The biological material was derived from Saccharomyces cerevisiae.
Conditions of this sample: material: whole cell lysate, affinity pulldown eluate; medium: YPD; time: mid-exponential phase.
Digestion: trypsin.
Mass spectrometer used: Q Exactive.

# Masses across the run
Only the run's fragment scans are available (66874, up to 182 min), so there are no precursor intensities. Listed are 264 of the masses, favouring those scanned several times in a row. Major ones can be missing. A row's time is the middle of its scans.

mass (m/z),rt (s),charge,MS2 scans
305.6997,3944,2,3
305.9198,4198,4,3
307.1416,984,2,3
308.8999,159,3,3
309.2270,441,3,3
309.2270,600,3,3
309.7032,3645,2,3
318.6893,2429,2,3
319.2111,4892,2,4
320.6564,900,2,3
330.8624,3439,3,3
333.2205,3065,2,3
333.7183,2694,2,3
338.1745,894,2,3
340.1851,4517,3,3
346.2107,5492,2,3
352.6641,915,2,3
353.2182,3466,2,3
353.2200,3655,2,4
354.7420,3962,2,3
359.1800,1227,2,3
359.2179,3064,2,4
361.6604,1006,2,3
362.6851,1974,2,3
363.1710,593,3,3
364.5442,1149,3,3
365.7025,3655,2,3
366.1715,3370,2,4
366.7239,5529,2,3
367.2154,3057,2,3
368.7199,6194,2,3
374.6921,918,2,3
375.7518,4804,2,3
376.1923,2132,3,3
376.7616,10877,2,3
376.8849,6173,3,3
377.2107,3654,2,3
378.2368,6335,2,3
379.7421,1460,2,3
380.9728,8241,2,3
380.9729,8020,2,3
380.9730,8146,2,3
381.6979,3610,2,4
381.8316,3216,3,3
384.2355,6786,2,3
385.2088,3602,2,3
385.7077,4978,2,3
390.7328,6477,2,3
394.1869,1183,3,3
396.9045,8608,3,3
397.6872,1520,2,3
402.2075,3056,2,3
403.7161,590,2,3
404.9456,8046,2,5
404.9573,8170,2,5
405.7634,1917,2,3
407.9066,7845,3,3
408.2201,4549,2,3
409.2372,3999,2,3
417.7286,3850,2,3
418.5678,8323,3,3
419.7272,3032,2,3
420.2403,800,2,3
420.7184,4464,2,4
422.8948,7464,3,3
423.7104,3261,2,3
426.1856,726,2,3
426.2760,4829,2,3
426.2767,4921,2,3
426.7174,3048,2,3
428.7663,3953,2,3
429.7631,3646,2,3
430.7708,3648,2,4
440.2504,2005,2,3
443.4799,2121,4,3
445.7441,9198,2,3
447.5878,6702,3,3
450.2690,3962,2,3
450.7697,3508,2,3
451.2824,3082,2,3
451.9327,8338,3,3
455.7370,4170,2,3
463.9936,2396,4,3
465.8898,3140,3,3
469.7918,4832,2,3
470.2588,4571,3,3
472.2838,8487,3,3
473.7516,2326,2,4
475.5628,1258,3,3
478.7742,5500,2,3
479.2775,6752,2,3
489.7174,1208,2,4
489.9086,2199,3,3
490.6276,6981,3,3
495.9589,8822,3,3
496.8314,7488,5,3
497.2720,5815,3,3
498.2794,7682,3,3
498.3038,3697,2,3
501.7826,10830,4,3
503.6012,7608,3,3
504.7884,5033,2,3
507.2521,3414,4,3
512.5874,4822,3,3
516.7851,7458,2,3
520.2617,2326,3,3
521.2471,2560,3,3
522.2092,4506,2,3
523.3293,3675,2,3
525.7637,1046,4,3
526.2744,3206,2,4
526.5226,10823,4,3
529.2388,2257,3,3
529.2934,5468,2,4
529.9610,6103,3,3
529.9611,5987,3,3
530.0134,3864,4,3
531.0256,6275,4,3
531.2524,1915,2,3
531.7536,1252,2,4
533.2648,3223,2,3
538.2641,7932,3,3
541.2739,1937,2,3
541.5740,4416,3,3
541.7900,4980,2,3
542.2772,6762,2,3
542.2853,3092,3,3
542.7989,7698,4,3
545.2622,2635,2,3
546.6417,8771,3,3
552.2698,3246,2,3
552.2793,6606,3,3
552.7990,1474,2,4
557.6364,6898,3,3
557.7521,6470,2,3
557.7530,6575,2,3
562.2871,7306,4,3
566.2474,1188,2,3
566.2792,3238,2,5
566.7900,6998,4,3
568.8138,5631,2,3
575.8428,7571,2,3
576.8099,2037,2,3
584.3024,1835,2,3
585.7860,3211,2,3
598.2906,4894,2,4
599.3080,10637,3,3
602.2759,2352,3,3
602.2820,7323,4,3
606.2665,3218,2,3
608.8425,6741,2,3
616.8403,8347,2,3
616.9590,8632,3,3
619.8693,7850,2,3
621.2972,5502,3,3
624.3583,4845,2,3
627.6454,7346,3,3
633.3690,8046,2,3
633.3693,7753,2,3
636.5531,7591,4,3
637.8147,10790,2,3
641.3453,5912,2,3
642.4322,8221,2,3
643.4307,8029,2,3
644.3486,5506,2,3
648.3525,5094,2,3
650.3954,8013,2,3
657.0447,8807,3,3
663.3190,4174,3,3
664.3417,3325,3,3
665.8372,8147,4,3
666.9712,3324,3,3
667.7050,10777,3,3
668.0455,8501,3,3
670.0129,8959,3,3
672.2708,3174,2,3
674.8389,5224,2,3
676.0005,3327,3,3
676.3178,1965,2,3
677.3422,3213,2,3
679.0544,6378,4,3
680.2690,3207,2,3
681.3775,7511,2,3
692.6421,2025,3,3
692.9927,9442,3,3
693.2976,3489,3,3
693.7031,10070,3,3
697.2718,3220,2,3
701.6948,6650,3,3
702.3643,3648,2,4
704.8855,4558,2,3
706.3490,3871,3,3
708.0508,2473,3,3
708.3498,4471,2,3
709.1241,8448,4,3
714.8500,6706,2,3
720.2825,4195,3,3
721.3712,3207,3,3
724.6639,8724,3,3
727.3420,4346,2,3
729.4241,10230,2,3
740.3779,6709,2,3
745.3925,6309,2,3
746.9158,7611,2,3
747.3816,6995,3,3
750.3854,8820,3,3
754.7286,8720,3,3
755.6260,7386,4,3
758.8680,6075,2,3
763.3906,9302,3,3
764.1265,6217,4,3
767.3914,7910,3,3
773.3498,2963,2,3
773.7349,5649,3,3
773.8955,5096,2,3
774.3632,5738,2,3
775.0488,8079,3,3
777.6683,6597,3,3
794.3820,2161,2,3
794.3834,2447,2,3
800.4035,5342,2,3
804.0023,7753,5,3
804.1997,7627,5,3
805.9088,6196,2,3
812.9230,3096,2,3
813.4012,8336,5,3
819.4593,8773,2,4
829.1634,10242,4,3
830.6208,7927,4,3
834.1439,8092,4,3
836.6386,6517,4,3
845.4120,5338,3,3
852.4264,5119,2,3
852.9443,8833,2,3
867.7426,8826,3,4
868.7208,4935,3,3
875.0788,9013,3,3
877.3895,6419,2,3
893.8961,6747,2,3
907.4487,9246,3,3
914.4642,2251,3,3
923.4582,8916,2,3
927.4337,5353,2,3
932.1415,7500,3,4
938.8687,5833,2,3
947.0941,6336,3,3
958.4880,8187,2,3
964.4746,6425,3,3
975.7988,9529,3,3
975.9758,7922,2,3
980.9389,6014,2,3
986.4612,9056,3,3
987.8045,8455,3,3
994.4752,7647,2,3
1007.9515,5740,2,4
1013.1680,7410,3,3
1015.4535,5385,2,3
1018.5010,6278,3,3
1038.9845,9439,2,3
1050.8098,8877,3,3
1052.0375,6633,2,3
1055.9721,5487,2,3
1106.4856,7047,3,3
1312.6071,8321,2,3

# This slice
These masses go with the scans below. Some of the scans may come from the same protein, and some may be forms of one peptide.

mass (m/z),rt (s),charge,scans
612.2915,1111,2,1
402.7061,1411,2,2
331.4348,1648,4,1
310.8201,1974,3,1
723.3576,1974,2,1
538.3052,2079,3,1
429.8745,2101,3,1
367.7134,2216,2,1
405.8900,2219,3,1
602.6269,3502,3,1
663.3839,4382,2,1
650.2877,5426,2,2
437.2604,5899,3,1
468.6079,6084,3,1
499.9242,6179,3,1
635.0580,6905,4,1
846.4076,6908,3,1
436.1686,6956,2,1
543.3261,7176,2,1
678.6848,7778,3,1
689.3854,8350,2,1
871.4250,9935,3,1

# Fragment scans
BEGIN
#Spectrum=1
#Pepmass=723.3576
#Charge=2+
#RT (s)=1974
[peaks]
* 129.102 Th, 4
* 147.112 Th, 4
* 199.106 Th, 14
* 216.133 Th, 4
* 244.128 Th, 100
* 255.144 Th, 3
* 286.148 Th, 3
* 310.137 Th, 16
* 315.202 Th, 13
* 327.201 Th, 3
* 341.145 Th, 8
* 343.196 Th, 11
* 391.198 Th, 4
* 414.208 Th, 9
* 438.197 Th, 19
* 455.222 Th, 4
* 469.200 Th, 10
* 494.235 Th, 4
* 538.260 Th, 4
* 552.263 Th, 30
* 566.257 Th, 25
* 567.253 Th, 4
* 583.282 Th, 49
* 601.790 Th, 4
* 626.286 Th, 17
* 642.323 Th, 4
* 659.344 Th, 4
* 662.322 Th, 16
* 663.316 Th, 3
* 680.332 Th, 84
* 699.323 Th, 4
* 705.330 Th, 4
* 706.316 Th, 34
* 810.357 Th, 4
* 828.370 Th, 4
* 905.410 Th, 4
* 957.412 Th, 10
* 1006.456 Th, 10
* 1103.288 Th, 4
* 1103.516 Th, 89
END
ID: SGVVPTDEQKEEK, highly likely
Protein: Uncharacterized protein YGR130C (YGR130C, P53278)
Marked peaks:
- 244.128: b3+
- 1103.516: y9+
- 552.263: y9++
- 199.106: internal-PT
- 315.202: a4+
- 343.196: b4+
- 1006.456: y8+
- 905.410: y7+
- 699.323: internal-PTDEQK
- 601.790: y10++
- 216.133: a3+
- 129.102: y1-H2O+
- 147.112: y1+
- 642.323: y11-H2O++

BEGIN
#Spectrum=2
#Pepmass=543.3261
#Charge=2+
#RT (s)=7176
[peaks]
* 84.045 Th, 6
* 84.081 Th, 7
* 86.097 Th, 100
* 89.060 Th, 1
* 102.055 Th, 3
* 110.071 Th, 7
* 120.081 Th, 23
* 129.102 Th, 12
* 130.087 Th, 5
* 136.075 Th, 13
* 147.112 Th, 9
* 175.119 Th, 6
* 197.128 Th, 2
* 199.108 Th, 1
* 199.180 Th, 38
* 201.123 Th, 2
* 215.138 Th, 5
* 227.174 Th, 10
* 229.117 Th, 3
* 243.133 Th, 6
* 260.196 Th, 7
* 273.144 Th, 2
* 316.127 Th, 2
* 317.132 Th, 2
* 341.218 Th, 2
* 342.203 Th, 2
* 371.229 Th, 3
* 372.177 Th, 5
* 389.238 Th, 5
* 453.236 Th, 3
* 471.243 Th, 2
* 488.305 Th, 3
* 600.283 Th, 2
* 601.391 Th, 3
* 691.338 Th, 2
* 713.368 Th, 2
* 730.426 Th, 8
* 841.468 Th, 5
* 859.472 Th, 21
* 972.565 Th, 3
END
ID: LLEELVEIK, almost certain
Protein: High glucose sensor RGT2 (RGT2, Q12300) (or a close relative)
Marked peaks:
- 86.097: imm. L/I
- 199.180: a2+
- 859.472: y7+
- 129.102: y1-H2O+
- 227.174: b2+
- 147.112: y1+
- 730.426: y6+
- 260.196: y2+
- 84.081: imm. K-NH3
- 243.133: internal-LE
- 84.045: imm. E-H2O
- 215.138: internal-LE-CO
- 389.238: y3+
- 372.177: internal-LEE
- 841.468: y7-H2O+
- 130.087: y1-NH3+
- 229.117: internal-VE
- 601.391: y5+
- 972.565: y8+
- 371.229: y3-H2O+
- 488.305: y4+
- 102.055: imm. E
- 471.243: internal-EELV
- 201.123: internal-VE-CO
- 342.203: internal-ELV

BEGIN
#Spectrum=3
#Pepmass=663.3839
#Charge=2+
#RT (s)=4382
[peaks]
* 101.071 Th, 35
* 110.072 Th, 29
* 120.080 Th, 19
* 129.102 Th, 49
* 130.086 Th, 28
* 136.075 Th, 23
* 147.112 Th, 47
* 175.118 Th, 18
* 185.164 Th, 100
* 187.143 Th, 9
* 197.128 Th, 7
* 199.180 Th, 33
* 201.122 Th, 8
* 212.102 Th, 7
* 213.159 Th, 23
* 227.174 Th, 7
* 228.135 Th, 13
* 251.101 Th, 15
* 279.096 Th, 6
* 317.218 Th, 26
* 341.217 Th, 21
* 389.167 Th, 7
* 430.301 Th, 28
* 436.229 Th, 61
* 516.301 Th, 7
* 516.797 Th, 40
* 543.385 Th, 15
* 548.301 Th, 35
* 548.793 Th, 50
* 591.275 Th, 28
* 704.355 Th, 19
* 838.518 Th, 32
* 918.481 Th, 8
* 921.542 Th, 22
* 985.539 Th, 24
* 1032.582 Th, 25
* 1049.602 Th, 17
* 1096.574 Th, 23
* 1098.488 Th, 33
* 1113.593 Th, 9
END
ID: IVQM[Oxidation]GTHILGIK, almost certain
Protein: Pyruvate carboxylase 2 (PYC2, P32327) (or a close relative)
Marked peaks:
- 185.164: a2+
- 548.793: y10-NH3++
- 129.102: y1-H2O+
- 147.112: y1+
- 548.301: y10-H2O++
- 101.071: imm. Q
- 199.180: internal-IL-CO
- 838.518: y8+
- 110.072: imm. H
- 130.086: y1-NH3+
- 430.301: y4+
- 317.218: y3+
- 985.539: y9+
- 213.159: b2+
- 1096.574: y10-NH3+
- 921.542: y9-CH4SO+
- 341.217: b3+
- 1049.602: y10-CH4SO+
- 543.385: y5+
- 228.135: internal-VQ
- 227.174: internal-IL

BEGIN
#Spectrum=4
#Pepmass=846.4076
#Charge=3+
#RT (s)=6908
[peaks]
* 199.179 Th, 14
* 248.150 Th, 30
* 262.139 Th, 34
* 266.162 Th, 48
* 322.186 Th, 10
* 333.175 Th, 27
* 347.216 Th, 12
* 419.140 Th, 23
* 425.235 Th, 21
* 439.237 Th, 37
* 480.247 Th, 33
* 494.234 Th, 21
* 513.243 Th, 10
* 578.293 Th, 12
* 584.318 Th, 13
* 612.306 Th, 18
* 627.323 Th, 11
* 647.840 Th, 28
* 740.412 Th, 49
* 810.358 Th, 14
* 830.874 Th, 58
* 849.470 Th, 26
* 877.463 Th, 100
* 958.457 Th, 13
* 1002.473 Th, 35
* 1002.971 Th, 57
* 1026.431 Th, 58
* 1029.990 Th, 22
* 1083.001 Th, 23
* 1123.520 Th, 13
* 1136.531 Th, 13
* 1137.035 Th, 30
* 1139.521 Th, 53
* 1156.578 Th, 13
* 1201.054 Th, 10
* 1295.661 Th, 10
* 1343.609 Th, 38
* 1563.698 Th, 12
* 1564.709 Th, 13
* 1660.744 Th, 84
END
ID: HKVDFIHPGYGFLSENSEFADK, almost certain
Protein: Pyruvate carboxylase 2 (PYC2, P32327)
Marked peaks:
- 877.463: b7+
- 1660.744: y15+
- 830.874: y15++
- 1026.431: y9+
- 1139.521: y10+
- 740.412: b6+
- 266.162: b2+
- 1343.609: y12+
- 439.237: b7++
- 262.139: y2+
- 480.247: b4+
- 248.150: b2-H2O+
- 1137.035: y20++ M+1
- 333.175: y3+
- 849.470: a7+
- 810.358: y7+
- 1564.709: y14+ M+1
- 1136.531: y20++
- 1563.698: y14+
- 347.216: b3-H2O+
- 627.323: b5+
- 513.243: internal-DFIH

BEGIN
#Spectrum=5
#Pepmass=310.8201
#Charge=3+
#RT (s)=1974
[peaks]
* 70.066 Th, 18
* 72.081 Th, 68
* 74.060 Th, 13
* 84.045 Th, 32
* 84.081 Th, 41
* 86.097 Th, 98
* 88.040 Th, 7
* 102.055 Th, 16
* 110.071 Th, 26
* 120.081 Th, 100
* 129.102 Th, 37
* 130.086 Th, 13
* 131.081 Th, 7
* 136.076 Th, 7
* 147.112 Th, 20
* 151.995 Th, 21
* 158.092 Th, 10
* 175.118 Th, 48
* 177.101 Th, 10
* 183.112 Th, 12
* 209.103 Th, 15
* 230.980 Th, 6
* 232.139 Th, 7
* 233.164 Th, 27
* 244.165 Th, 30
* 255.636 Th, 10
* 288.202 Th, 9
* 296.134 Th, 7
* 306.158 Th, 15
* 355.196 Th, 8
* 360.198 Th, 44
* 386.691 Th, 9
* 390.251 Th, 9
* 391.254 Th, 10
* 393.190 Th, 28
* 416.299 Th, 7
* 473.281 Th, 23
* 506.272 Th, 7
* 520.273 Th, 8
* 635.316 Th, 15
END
ID: SAHELSMR, almost certain
Protein: Pyruvate carboxylase 2 (PYC2, P32327)
Marked peaks:
- 86.097: imm. L/I
- 175.118: y1+
- 84.045: imm. E-H2O
- 393.190: y3+
- 110.071: imm. H
- 102.055: imm. E
- 306.158: y2+
- 635.316: y5+
- 158.092: y1-NH3+
- 386.691: y6++
- 506.272: y4+
- 131.081: a2+
- 296.134: b3+

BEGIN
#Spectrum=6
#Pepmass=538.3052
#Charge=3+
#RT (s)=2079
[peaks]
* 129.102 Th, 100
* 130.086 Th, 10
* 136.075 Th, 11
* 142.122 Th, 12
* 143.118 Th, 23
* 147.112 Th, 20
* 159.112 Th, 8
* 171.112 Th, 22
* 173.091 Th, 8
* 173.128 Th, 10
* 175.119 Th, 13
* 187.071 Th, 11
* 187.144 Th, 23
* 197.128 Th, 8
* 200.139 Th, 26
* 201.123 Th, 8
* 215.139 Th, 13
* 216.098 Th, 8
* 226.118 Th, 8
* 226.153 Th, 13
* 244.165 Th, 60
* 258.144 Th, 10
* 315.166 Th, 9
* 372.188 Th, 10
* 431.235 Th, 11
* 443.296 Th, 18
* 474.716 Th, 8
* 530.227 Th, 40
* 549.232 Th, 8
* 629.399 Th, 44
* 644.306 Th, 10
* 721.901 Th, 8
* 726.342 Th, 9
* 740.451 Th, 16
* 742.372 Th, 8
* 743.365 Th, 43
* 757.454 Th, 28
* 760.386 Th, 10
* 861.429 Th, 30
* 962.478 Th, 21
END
ID: VADKSQNIQSVAKPK, almost certain
Protein: Pyruvate carboxylase 2 (PYC2, P32327)
Marked peaks:
- 129.102: y1-H2O+
- 244.165: y2+
- 629.399: y6+
- 743.365: b7+
- 757.454: y7+
- 200.139: internal-AK
- 143.118: a2+
- 171.112: b2+
- 147.112: y1+
- 443.296: y4+
- 226.153: y2-H2O+
- 187.071: internal-AD
- 372.188: b7++
- 130.086: y1-NH3+
- 258.144: a3+
- 726.342: b7-NH3+
- 315.166: b6++
- 216.098: internal-SQ
- 721.901: y13++

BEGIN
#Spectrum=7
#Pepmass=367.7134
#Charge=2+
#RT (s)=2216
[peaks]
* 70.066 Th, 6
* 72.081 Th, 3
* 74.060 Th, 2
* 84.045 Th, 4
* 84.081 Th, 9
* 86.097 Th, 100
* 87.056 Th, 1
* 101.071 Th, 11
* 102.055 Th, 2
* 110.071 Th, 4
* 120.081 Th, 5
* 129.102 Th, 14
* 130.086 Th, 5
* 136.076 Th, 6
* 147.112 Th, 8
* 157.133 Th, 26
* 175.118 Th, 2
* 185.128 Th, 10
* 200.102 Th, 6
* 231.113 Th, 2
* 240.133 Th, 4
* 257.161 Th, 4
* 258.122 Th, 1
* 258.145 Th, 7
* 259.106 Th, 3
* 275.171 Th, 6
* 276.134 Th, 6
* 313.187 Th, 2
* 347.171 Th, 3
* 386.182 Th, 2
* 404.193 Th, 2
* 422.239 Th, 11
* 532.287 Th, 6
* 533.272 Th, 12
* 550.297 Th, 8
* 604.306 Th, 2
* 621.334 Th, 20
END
ID: AIQFGAK, highly likely
Protein: Asparagine synthetase domain-containing protein YML096W (YML096W, Q04489)
Marked peaks:
- 86.097: imm. L/I
- 157.133: a2+
- 129.102: y1-H2O+
- 533.272: y5-NH3+
- 422.239: y4+
- 101.071: imm. Q
- 185.128: b2+
- 84.081: imm. K-NH3
- 550.297: y5+
- 147.112: y1+
- 258.145: y3-NH3+
- 275.171: y3+
- 276.134: internal-QF
- 120.081: imm. F
- 130.086: y1-NH3+
- 84.045: imm. Q-NH3
- 257.161: y3-H2O+
- 404.193: internal-QFGA
- 313.187: b3+

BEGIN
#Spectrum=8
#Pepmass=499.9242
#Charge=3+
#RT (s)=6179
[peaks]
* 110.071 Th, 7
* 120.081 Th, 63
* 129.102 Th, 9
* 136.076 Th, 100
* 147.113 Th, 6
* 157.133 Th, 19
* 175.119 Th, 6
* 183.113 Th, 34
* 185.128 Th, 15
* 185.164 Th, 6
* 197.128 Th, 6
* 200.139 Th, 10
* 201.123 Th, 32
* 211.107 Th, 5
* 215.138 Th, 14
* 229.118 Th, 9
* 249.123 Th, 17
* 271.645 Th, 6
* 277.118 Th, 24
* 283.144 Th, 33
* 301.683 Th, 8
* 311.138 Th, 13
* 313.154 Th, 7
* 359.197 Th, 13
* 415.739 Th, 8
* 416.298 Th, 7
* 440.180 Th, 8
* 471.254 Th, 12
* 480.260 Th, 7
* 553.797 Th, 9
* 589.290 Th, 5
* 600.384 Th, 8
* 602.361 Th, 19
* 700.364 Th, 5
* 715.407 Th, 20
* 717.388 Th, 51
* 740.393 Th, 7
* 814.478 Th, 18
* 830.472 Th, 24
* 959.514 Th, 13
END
ID: EVYFELN[Deamidated]GELRK, almost certain
Protein: Pyruvate carboxylase 2 (PYC2, P32327)
Marked peaks:
- 136.076: imm. Y
- 120.081: imm. F
- 717.388: y6+
- 283.144: internal-YF-CO
- 201.123: a2+
- 277.118: internal-FE
- 830.472: y7+
- 602.361: y5+
- 249.123: internal-FE-CO
- 311.138: internal-YF
- 359.197: y6++
- 959.514: y8+
- 471.254: y8-H2O++
- 200.139: y3-NH3++
- 553.797: y9++
- 229.118: b2+
- 129.102: y1-H2O+
- 301.683: y5++
- 415.739: y7++
- 440.180: internal-YFE
- 416.298: y3+
- 480.260: y8++
- 147.113: y1+
- 211.107: b2-H2O+
- 700.364: y6-NH3+

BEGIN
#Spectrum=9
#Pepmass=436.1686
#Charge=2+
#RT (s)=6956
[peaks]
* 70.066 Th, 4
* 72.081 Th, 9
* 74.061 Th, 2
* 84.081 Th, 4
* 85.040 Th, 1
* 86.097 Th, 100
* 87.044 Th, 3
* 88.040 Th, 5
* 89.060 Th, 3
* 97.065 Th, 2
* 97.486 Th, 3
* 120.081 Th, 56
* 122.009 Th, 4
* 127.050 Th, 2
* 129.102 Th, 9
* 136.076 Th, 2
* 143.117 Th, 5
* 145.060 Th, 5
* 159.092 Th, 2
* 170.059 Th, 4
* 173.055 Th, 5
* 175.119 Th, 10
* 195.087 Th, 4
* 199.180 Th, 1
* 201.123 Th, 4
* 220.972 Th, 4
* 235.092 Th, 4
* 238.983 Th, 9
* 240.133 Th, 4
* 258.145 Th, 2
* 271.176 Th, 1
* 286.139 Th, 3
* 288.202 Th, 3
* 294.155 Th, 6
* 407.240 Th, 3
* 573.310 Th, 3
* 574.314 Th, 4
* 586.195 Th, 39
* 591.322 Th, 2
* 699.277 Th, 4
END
ID: DGLC[Methylthio]C[Methylthio]IR, highly likely
Protein: Phosphoribosylformylglycinamidine synthase (ADE6, P38972)
Marked peaks:
- 86.097: imm. L/I
- 586.195: y4+
- 175.119: y1+
- 88.040: a1+
- 173.055: b2+
- 145.060: a2+
- 699.277: y5+
- 288.202: y2+
- 286.139: b3+
- 258.145: a3+
- 271.176: y2-NH3+

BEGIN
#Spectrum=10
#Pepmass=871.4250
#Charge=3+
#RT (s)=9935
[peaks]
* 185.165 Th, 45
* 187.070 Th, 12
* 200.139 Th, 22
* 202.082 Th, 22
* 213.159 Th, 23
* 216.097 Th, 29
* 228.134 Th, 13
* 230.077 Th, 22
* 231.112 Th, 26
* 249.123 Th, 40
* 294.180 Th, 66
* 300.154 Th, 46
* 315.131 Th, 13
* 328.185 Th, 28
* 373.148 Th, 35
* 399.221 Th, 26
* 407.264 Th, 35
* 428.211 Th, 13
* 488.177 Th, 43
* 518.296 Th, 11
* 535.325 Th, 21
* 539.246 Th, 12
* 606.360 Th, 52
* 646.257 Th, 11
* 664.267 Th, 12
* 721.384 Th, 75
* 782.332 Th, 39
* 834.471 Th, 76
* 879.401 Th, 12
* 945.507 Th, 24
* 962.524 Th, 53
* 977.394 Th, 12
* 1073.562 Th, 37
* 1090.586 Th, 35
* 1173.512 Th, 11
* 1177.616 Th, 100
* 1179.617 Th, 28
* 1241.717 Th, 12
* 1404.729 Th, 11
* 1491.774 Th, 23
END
ID: EFNDWTTNLSNLSQQLDAQIFK, almost certain
Protein: Uncharacterized protein YGR130C (YGR130C, P53278)
Marked peaks:
- 1177.616: y10+
- 834.471: y7+
- 721.384: y6+
- 294.180: y2+
- 962.524: y8+
- 606.360: y5+
- 300.154: internal-LDA
- 488.177: b4-H2O+
- 249.123: a2+
- 1073.562: y9-NH3+
- 373.148: b3-H2O+
- 407.264: y3+
- 1090.586: y9+
- 216.097: internal-TN
- 945.507: y8-NH3+
- 1491.774: y13+
- 202.082: internal-SN
- 230.077: internal-ND
- 200.139: internal-NL-CO
- 535.325: y4+
- 228.134: internal-NL
- 315.131: internal-DAQ
- 428.211: internal-QLDA
- 187.070: internal-DA
- 518.296: y4-NH3+
- 1404.729: y12+

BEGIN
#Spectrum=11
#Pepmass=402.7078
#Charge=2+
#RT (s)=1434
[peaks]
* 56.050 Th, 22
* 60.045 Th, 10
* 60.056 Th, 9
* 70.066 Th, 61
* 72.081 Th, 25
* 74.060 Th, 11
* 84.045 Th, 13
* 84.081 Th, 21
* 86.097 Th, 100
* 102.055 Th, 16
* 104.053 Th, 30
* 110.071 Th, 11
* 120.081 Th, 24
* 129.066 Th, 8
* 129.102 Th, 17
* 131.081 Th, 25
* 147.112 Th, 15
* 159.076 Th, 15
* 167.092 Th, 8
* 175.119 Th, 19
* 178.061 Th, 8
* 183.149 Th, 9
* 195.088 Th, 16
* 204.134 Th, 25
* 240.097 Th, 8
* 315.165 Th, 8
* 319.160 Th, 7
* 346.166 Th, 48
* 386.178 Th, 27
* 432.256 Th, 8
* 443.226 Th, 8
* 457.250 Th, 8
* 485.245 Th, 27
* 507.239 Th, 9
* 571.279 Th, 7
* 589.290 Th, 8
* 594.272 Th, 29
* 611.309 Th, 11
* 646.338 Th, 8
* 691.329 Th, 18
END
ID: SAEQLEK, more likely than not
Protein: Phosphoribosylformylglycinamidine synthase (ADE6, P38972), if the peptide is right
Marked peaks:
- 86.097: imm. L/I
- 131.081: a2+
- 84.081: imm. K-NH3
- 129.102: y1-H2O+
- 102.055: imm. E
- 159.076: b2+
- 147.112: y1+
- 84.045: imm. E-H2O
- 60.045: a1+
- 315.165: y5-NH3++
- 646.338: y5+

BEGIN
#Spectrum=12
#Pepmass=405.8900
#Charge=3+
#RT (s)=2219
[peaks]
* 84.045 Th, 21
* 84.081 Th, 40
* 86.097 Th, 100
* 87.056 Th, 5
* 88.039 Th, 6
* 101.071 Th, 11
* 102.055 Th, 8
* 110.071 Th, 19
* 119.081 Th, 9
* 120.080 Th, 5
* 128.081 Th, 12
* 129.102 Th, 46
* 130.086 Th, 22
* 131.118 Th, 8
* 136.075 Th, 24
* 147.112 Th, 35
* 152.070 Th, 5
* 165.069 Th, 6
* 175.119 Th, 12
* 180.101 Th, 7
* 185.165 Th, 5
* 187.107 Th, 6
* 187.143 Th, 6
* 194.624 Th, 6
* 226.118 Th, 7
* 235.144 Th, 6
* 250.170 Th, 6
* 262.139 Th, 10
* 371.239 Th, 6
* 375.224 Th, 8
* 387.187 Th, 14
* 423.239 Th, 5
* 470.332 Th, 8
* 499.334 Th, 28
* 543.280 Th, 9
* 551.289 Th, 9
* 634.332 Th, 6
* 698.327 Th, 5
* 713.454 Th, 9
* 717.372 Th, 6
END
ID: LQEKNEVLDK, almost certain
Protein: Uncharacterized protein YGR130C (YGR130C, P53278)
Marked peaks:
- 86.097: imm. L/I
- 129.102: y1-H2O+
- 84.081: imm. K-NH3
- 147.112: y1+
- 130.086: y1-NH3+
- 84.045: imm. E-H2O
- 101.071: imm. Q
- 262.139: y2+
- 543.280: y9-NH3++
- 375.224: y3+
- 102.055: imm. E
- 88.039: imm. D
- 717.372: y6+
- 87.056: imm. N
- 423.239: y7++

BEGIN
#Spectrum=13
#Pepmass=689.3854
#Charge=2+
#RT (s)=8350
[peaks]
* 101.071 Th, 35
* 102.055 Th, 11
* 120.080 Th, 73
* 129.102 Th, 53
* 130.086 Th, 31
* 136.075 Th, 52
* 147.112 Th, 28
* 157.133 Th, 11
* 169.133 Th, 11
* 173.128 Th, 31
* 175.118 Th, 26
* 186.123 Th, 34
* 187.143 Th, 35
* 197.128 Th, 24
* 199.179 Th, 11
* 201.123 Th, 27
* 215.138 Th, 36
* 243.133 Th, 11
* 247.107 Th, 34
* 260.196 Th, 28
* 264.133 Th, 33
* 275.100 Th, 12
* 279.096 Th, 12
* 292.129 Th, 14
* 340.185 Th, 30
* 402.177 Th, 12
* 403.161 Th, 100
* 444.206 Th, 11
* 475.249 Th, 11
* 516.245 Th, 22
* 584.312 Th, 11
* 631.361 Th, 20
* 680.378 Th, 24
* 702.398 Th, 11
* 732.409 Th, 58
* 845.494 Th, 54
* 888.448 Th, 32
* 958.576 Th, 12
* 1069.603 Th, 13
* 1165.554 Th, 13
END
ID: QYQLLTELELK, almost certain
Protein: Uncharacterized protein YGR130C (YGR130C, P53278)
Marked peaks:
- 403.161: b3-NH3+
- 732.409: y6+
- 845.494: y7+
- 129.102: y1-H2O+
- 136.075: imm. Y
- 215.138: internal-LT
- 101.071: a1+
- 187.143: internal-LT-CO
- 264.133: a2+
- 130.086: y1-NH3+
- 260.196: y2+
- 147.112: y1+
- 197.128: internal-LT-H2O
- 680.378: parent-H2O++
- 516.245: b4-NH3+
- 631.361: y5+
- 292.129: b2+
- 1069.603: y9-NH3+
- 958.576: y8+
- 402.177: b3-H2O+
- 275.100: b2-NH3+
- 243.133: internal-EL
- 102.055: imm. E

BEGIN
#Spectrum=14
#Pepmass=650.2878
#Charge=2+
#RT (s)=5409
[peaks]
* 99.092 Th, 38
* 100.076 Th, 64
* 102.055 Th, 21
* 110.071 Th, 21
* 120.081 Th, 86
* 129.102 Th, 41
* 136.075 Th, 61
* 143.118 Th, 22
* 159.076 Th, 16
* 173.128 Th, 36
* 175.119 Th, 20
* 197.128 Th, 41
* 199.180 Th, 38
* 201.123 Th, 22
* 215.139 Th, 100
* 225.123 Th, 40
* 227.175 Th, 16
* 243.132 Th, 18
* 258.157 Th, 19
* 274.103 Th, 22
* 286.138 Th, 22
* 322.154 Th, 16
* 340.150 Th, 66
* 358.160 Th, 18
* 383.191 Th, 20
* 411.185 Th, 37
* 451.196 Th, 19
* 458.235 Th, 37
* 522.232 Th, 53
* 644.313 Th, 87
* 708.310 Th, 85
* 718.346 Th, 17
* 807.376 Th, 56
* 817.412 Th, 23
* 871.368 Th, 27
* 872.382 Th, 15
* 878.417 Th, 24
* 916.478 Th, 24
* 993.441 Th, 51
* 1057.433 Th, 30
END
ID: ELDAYWAEM[Oxidation]R, almost certain
Protein: Pyruvate carboxylase 2 (PYC2, P32327) (or a close relative)
Marked peaks:
- 215.139: a2+
- 644.313: y5-CH4SO+
- 708.310: y5+
- 340.150: b3-H2O+
- 136.075: imm. Y
- 807.376: y6-CH4SO+
- 522.232: y4+
- 993.441: y8-CH4SO+
- 225.123: b2-H2O+
- 411.185: b4-H2O+
- 458.235: y4-CH4SO+
- 1057.433: y8+
- 871.368: y6+
- 878.417: y7-CH4SO+
- 102.055: a1+
- 175.119: y1+
- 258.157: y2-CH4SO+
- 451.196: y3+
- 358.160: b3+
- 243.132: b2+
- 322.154: y2+

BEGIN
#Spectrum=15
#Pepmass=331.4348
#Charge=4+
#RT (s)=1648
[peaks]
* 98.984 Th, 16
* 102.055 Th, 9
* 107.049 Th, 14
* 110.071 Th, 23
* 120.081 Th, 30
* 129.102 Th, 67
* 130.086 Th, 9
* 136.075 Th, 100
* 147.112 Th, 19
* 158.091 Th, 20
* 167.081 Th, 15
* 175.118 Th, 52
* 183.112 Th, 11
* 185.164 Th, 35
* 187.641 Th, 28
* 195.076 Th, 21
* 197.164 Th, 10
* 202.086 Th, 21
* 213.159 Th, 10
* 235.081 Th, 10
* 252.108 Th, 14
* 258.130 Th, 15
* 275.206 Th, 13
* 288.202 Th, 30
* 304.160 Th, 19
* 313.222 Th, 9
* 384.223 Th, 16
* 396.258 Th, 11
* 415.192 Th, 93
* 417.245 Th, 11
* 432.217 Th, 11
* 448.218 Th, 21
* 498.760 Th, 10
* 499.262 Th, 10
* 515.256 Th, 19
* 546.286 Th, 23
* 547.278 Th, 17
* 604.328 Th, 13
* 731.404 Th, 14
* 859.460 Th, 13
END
ID: VLNHQGKEEIR, almost certain
Protein: Phosphoribosylformylglycinamidine synthase (ADE6, P38972)
Marked peaks:
- 175.118: y1+
- 185.164: a2+
- 288.202: y2+
- 110.071: imm. H
- 546.286: y4+
- 158.091: y1-NH3+
- 731.404: y6+
- 859.460: y7+
- 417.245: y3+
- 213.159: b2+
- 499.262: y8++ M+1
- 498.760: y8++
- 102.055: imm. E

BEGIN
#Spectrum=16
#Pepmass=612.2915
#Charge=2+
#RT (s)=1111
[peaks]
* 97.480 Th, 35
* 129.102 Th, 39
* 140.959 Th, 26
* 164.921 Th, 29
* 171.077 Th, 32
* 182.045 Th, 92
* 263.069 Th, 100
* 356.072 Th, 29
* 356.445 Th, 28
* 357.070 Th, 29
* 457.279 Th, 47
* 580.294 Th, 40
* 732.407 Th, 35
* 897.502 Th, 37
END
ID: DM[Oxidation]AGTM[Oxidation]KPAAAK, highly likely
Protein: Pyruvate carboxylase 2 (PYC2, P32327) (or a close relative)
Marked peaks:
- 263.069: b2+
- 457.279: y5+
- 580.294: parent-CH4SO++
- 129.102: y1-H2O+
- 732.407: y7+

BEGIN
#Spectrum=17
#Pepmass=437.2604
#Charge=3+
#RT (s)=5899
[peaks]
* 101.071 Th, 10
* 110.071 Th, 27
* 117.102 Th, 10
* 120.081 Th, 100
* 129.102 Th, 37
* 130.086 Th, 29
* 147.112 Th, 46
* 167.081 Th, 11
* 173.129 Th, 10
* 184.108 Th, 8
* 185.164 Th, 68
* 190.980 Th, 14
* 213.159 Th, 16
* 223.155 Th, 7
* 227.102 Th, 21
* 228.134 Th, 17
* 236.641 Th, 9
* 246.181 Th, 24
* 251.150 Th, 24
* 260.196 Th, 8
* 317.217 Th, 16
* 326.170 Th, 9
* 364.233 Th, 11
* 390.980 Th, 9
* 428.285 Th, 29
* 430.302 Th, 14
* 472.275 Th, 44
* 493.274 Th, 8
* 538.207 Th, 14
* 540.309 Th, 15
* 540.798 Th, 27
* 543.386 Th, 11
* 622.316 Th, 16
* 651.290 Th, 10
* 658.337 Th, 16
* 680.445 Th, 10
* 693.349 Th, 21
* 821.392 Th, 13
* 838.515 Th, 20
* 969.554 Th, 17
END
Against scan 3, the neutral mass is about 15.99 Da lighter. The peaks in common include scan 3's b2+, y1+, y3+, y4+, y5+ and y8+. Moved by the same mass: scan 3's y9+ to 969.554.
ID: IVQMGTHILGIK, almost certain
Protein: Pyruvate carboxylase 2 (PYC2, P32327) (or a close relative)
Marked peaks:
- 185.164: a2+
- 147.112: y1+
- 129.102: y1-H2O+
- 130.086: y1-NH3+
- 110.071: imm. H
- 540.798: y10-NH3++
- 838.515: y8+
- 969.554: y9+
- 317.217: y3+
- 213.159: b2+
- 540.309: y10-H2O++
- 430.302: y4+
- 543.386: y5+
- 680.445: y6+
- 101.071: imm. Q
- 260.196: y2+
Likely co-fragmented peptide: LHLEEAFPEVK (3+, m/z 437.90): y2+ 246.181, b2+ 251.150, b3+ 364.233, y4+ 472.275, b4+ 493.274, b5+ 622.316

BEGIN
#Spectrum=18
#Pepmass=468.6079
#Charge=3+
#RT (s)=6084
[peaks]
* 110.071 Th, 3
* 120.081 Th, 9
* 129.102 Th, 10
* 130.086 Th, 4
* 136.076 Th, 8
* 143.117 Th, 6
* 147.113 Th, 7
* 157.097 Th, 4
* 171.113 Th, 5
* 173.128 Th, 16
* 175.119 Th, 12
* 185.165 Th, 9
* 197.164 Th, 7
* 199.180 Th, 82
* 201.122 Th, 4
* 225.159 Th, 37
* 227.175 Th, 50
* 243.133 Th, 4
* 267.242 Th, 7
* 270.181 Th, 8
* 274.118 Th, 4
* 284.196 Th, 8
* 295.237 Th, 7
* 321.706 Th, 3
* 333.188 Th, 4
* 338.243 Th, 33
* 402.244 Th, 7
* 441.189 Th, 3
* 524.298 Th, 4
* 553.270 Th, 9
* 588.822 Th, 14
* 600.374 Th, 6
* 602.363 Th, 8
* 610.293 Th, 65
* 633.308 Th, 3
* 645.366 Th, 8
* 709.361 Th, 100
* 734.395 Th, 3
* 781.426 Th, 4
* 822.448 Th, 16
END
ID: ILEYIETPLRR as its M+1 isotope, more likely than not
Marked peaks:
- 199.180: a2+
- 227.175: b2+
- 588.822: y9++
- 175.119: y1+
- 136.076: imm. Y
- 645.366: y10++
- 524.298: y8++
- 321.706: y5++

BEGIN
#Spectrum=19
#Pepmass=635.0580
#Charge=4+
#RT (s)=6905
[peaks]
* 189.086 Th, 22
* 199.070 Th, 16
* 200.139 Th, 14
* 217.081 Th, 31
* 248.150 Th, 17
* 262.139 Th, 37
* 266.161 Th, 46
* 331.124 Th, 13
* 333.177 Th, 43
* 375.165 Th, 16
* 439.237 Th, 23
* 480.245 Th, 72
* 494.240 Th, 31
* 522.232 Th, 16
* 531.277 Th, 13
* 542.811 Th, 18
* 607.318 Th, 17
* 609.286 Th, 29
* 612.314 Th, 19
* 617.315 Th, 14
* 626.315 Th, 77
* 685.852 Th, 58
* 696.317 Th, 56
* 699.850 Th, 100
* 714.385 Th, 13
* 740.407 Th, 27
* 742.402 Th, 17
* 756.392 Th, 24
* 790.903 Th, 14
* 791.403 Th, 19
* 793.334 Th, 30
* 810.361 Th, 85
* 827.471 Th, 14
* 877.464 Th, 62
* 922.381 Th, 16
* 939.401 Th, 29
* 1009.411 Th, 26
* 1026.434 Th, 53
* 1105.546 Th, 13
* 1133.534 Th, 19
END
Same neutral mass as scan 4, at another charge and at about the same time. Shared peaks include that scan's b2+, b6+, b7+, b7++, y2+, y3+, y7+ and y9+.
ID: HKVDFIHPGYGFLSENSEFADK, almost certain
Protein: Pyruvate carboxylase 2 (PYC2, P32327)
Marked peaks:
- 699.850: b12++
- 810.361: y7+
- 626.315: b11++
- 480.245: y4+
- 877.464: b7+
- 696.317: y6+
- 1026.434: y9+
- 266.161: b2+
- 333.177: y3+
- 262.139: y2+
- 217.081: internal-SE
- 793.334: y7-NH3+
- 939.401: y8+
- 609.286: y5+
- 740.407: b6+
- 1009.411: y9-NH3+
- 756.392: b13++
- 439.237: b7++
- 189.086: internal-SE-CO
- 791.403: b14-H2O++ M+1
- 248.150: b2-H2O+
- 375.165: internal-PGYG
- 922.381: y8-NH3+
- 522.232: internal-PGYGF
- 199.070: internal-SE-H2O
- 617.315: b11-H2O++
- 790.903: b14-H2O++
- 331.124: internal-SEN

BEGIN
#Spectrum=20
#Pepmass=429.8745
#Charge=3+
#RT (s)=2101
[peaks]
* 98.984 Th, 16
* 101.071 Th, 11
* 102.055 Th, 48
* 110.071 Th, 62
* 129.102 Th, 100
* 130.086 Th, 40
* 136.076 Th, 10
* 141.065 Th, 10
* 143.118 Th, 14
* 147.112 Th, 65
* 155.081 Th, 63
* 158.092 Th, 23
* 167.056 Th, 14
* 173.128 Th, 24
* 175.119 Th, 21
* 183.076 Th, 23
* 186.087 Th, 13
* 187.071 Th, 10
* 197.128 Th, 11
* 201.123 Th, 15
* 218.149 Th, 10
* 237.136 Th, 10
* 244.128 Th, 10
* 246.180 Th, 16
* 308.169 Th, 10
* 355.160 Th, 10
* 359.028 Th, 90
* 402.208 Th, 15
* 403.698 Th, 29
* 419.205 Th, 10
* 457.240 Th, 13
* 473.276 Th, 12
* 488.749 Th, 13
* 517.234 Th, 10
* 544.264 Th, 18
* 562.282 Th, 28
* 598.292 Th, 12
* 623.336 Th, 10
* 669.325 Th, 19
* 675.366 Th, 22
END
ID: [Gln->pyro-Glu]-QAEGIHAAENHK, almost certain
Protein: Uncharacterized protein YGR130C (YGR130C, P53278)
Marked peaks:
- 129.102: y1-H2O+
- 147.112: y1+
- 155.081: a2+
- 110.071: imm. H
- 102.055: imm. E
- 130.086: y1-NH3+
- 403.698: y7++
- 183.076: b2+
- 669.325: y6+
- 544.264: y10-H2O++
- 488.749: y9++
- 598.292: y5+
- 101.071: imm. Q
- 308.169: internal-GIH

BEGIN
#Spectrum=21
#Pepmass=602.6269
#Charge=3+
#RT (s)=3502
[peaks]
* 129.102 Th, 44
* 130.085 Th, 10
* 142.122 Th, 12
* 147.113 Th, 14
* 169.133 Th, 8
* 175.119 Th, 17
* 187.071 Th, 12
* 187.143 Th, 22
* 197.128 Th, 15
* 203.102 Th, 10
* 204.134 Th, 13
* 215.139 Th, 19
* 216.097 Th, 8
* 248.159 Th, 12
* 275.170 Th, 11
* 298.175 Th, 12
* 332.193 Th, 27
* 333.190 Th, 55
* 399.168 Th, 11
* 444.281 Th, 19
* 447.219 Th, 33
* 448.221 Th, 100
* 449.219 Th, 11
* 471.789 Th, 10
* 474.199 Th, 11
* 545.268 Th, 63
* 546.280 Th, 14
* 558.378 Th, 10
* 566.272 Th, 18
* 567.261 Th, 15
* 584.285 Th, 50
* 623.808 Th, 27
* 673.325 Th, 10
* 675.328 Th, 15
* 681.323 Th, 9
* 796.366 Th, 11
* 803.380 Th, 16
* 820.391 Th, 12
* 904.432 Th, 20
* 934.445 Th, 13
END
ID: ITTEDPSKNFQPDTGR, almost certain
Protein: Pyruvate carboxylase 2 (PYC2, P32327)
Marked peaks:
- 448.221: y4+
- 545.268: y5+
- 333.190: y3+
- 623.808: y11++
- 187.143: a2+
- 215.139: b2+
- 566.272: y10-H2O++
- 175.119: y1+
- 803.380: y7-NH3+
- 197.128: b2-H2O+
- 934.445: y8+
- 298.175: b3-H2O+
- 820.391: y7+
- 796.366: y14++
- 673.325: y6+
- 203.102: internal-TT
- 681.323: y12++
- 216.097: y4-NH3++

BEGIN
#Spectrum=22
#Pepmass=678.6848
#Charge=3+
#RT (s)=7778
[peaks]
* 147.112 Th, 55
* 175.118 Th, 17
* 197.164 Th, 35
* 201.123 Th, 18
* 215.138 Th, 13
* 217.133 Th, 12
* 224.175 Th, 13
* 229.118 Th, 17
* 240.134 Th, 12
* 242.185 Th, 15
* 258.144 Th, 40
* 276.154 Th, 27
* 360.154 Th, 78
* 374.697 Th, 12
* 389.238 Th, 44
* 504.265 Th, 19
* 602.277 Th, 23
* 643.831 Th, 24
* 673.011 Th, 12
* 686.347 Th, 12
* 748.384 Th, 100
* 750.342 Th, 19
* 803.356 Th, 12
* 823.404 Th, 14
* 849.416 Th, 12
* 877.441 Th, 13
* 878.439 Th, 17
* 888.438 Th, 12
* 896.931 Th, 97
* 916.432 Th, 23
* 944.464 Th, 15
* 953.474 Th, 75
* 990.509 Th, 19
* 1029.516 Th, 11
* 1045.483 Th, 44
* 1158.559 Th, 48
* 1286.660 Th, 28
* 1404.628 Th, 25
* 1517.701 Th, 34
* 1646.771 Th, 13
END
ID: KLTC[Methylthio]RPGLELEPFDLEK, almost certain
Protein: Pyruvate carboxylase 2 (PYC2, P32327) (or a close relative)
Marked peaks:
- 748.384: y6+
- 896.931: y15++
- 360.154: internal-PFD
- 953.474: y16++
- 147.112: y1+
- 389.238: y3+
- 258.144: y2-H2O+
- 1286.660: b11+
- 276.154: y2+
- 643.831: b11++
- 602.277: internal-PFDLE
- 504.265: y4+
- 990.509: y8+
- 201.123: internal-DL-CO
- 229.118: internal-DL
- 242.185: b2+
- 944.464: b16++
- 823.404: b14++
- 224.175: b2-H2O+
- 215.138: internal-LT
- 374.697: y6++
- 673.011: parent-NH3+++

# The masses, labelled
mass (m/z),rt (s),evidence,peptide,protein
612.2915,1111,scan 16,DM[Oxidation]AGTM[Oxidation]KPAAAK,PYC2 (or a close relative)
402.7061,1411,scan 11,SAEQLEK (uncertain),"ADE6, if the peptide is right"
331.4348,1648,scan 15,VLNHQGKEEIR,ADE6
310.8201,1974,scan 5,SAHELSMR,PYC2
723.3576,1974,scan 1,SGVVPTDEQKEEK,YGR130C
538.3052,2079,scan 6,VADKSQNIQSVAKPK,PYC2
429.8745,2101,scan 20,[Gln->pyro-Glu]-QAEGIHAAENHK,YGR130C
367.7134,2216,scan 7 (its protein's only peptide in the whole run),AIQFGAK,YML096W (rests on one peptide)
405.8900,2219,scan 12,LQEKNEVLDK,YGR130C
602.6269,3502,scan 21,ITTEDPSKNFQPDTGR,PYC2
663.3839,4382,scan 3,IVQM[Oxidation]GTHILGIK,PYC2 (or a close relative)
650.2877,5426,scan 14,ELDAYWAEM[Oxidation]R,PYC2 (or a close relative)
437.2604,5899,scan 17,IVQMGTHILGIK,PYC2 (or a close relative)
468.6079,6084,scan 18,ILEYIETPLRR as its M+1 isotope (uncertain),-
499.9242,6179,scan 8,EVYFELN[Deamidated]GELRK,PYC2
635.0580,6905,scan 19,HKVDFIHPGYGFLSENSEFADK,PYC2
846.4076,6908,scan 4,HKVDFIHPGYGFLSENSEFADK,PYC2
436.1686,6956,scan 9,DGLC[Methylthio]C[Methylthio]IR,ADE6
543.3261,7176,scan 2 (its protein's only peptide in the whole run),LLEELVEIK,RGT2 (or a close relative) (rests on one peptide)
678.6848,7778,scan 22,KLTC[Methylthio]RPGLELEPFDLEK,PYC2 (or a close relative)
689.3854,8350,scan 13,QYQLLTELELK,YGR130C
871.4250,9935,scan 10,EFNDWTTNLSNLSQQLDAQIFK,YGR130C

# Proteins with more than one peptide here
- Scans 1, 10, 12, 13 and 20: 5 peptides of Uncharacterized protein YGR130C (YGR130C, P53278). These scans cover residues 125-135, 286-298, 520-529, 550-571 and 774-785 of its 816 residues.
- Scans 3, 4, 5, 6, 8, 14, 16, 17, 19, 21 and 22: 9 peptides of Pyruvate carboxylase 2 (PYC2, P32327). These scans cover residues 38-45, 94-115, 363-378, 724-747, 826-835, 965-981, 1067-1078 and 1081-1095 of its 1180 residues. 4 of the peptides could also come from a close relative.
- Scans 9 and 15: 2 peptides of Phosphoribosylformylglycinamidine synthase (ADE6, P38972). These scans cover residues 434-444 and 1274-1280 of its 1358 residues. Scan 11 may belong here too.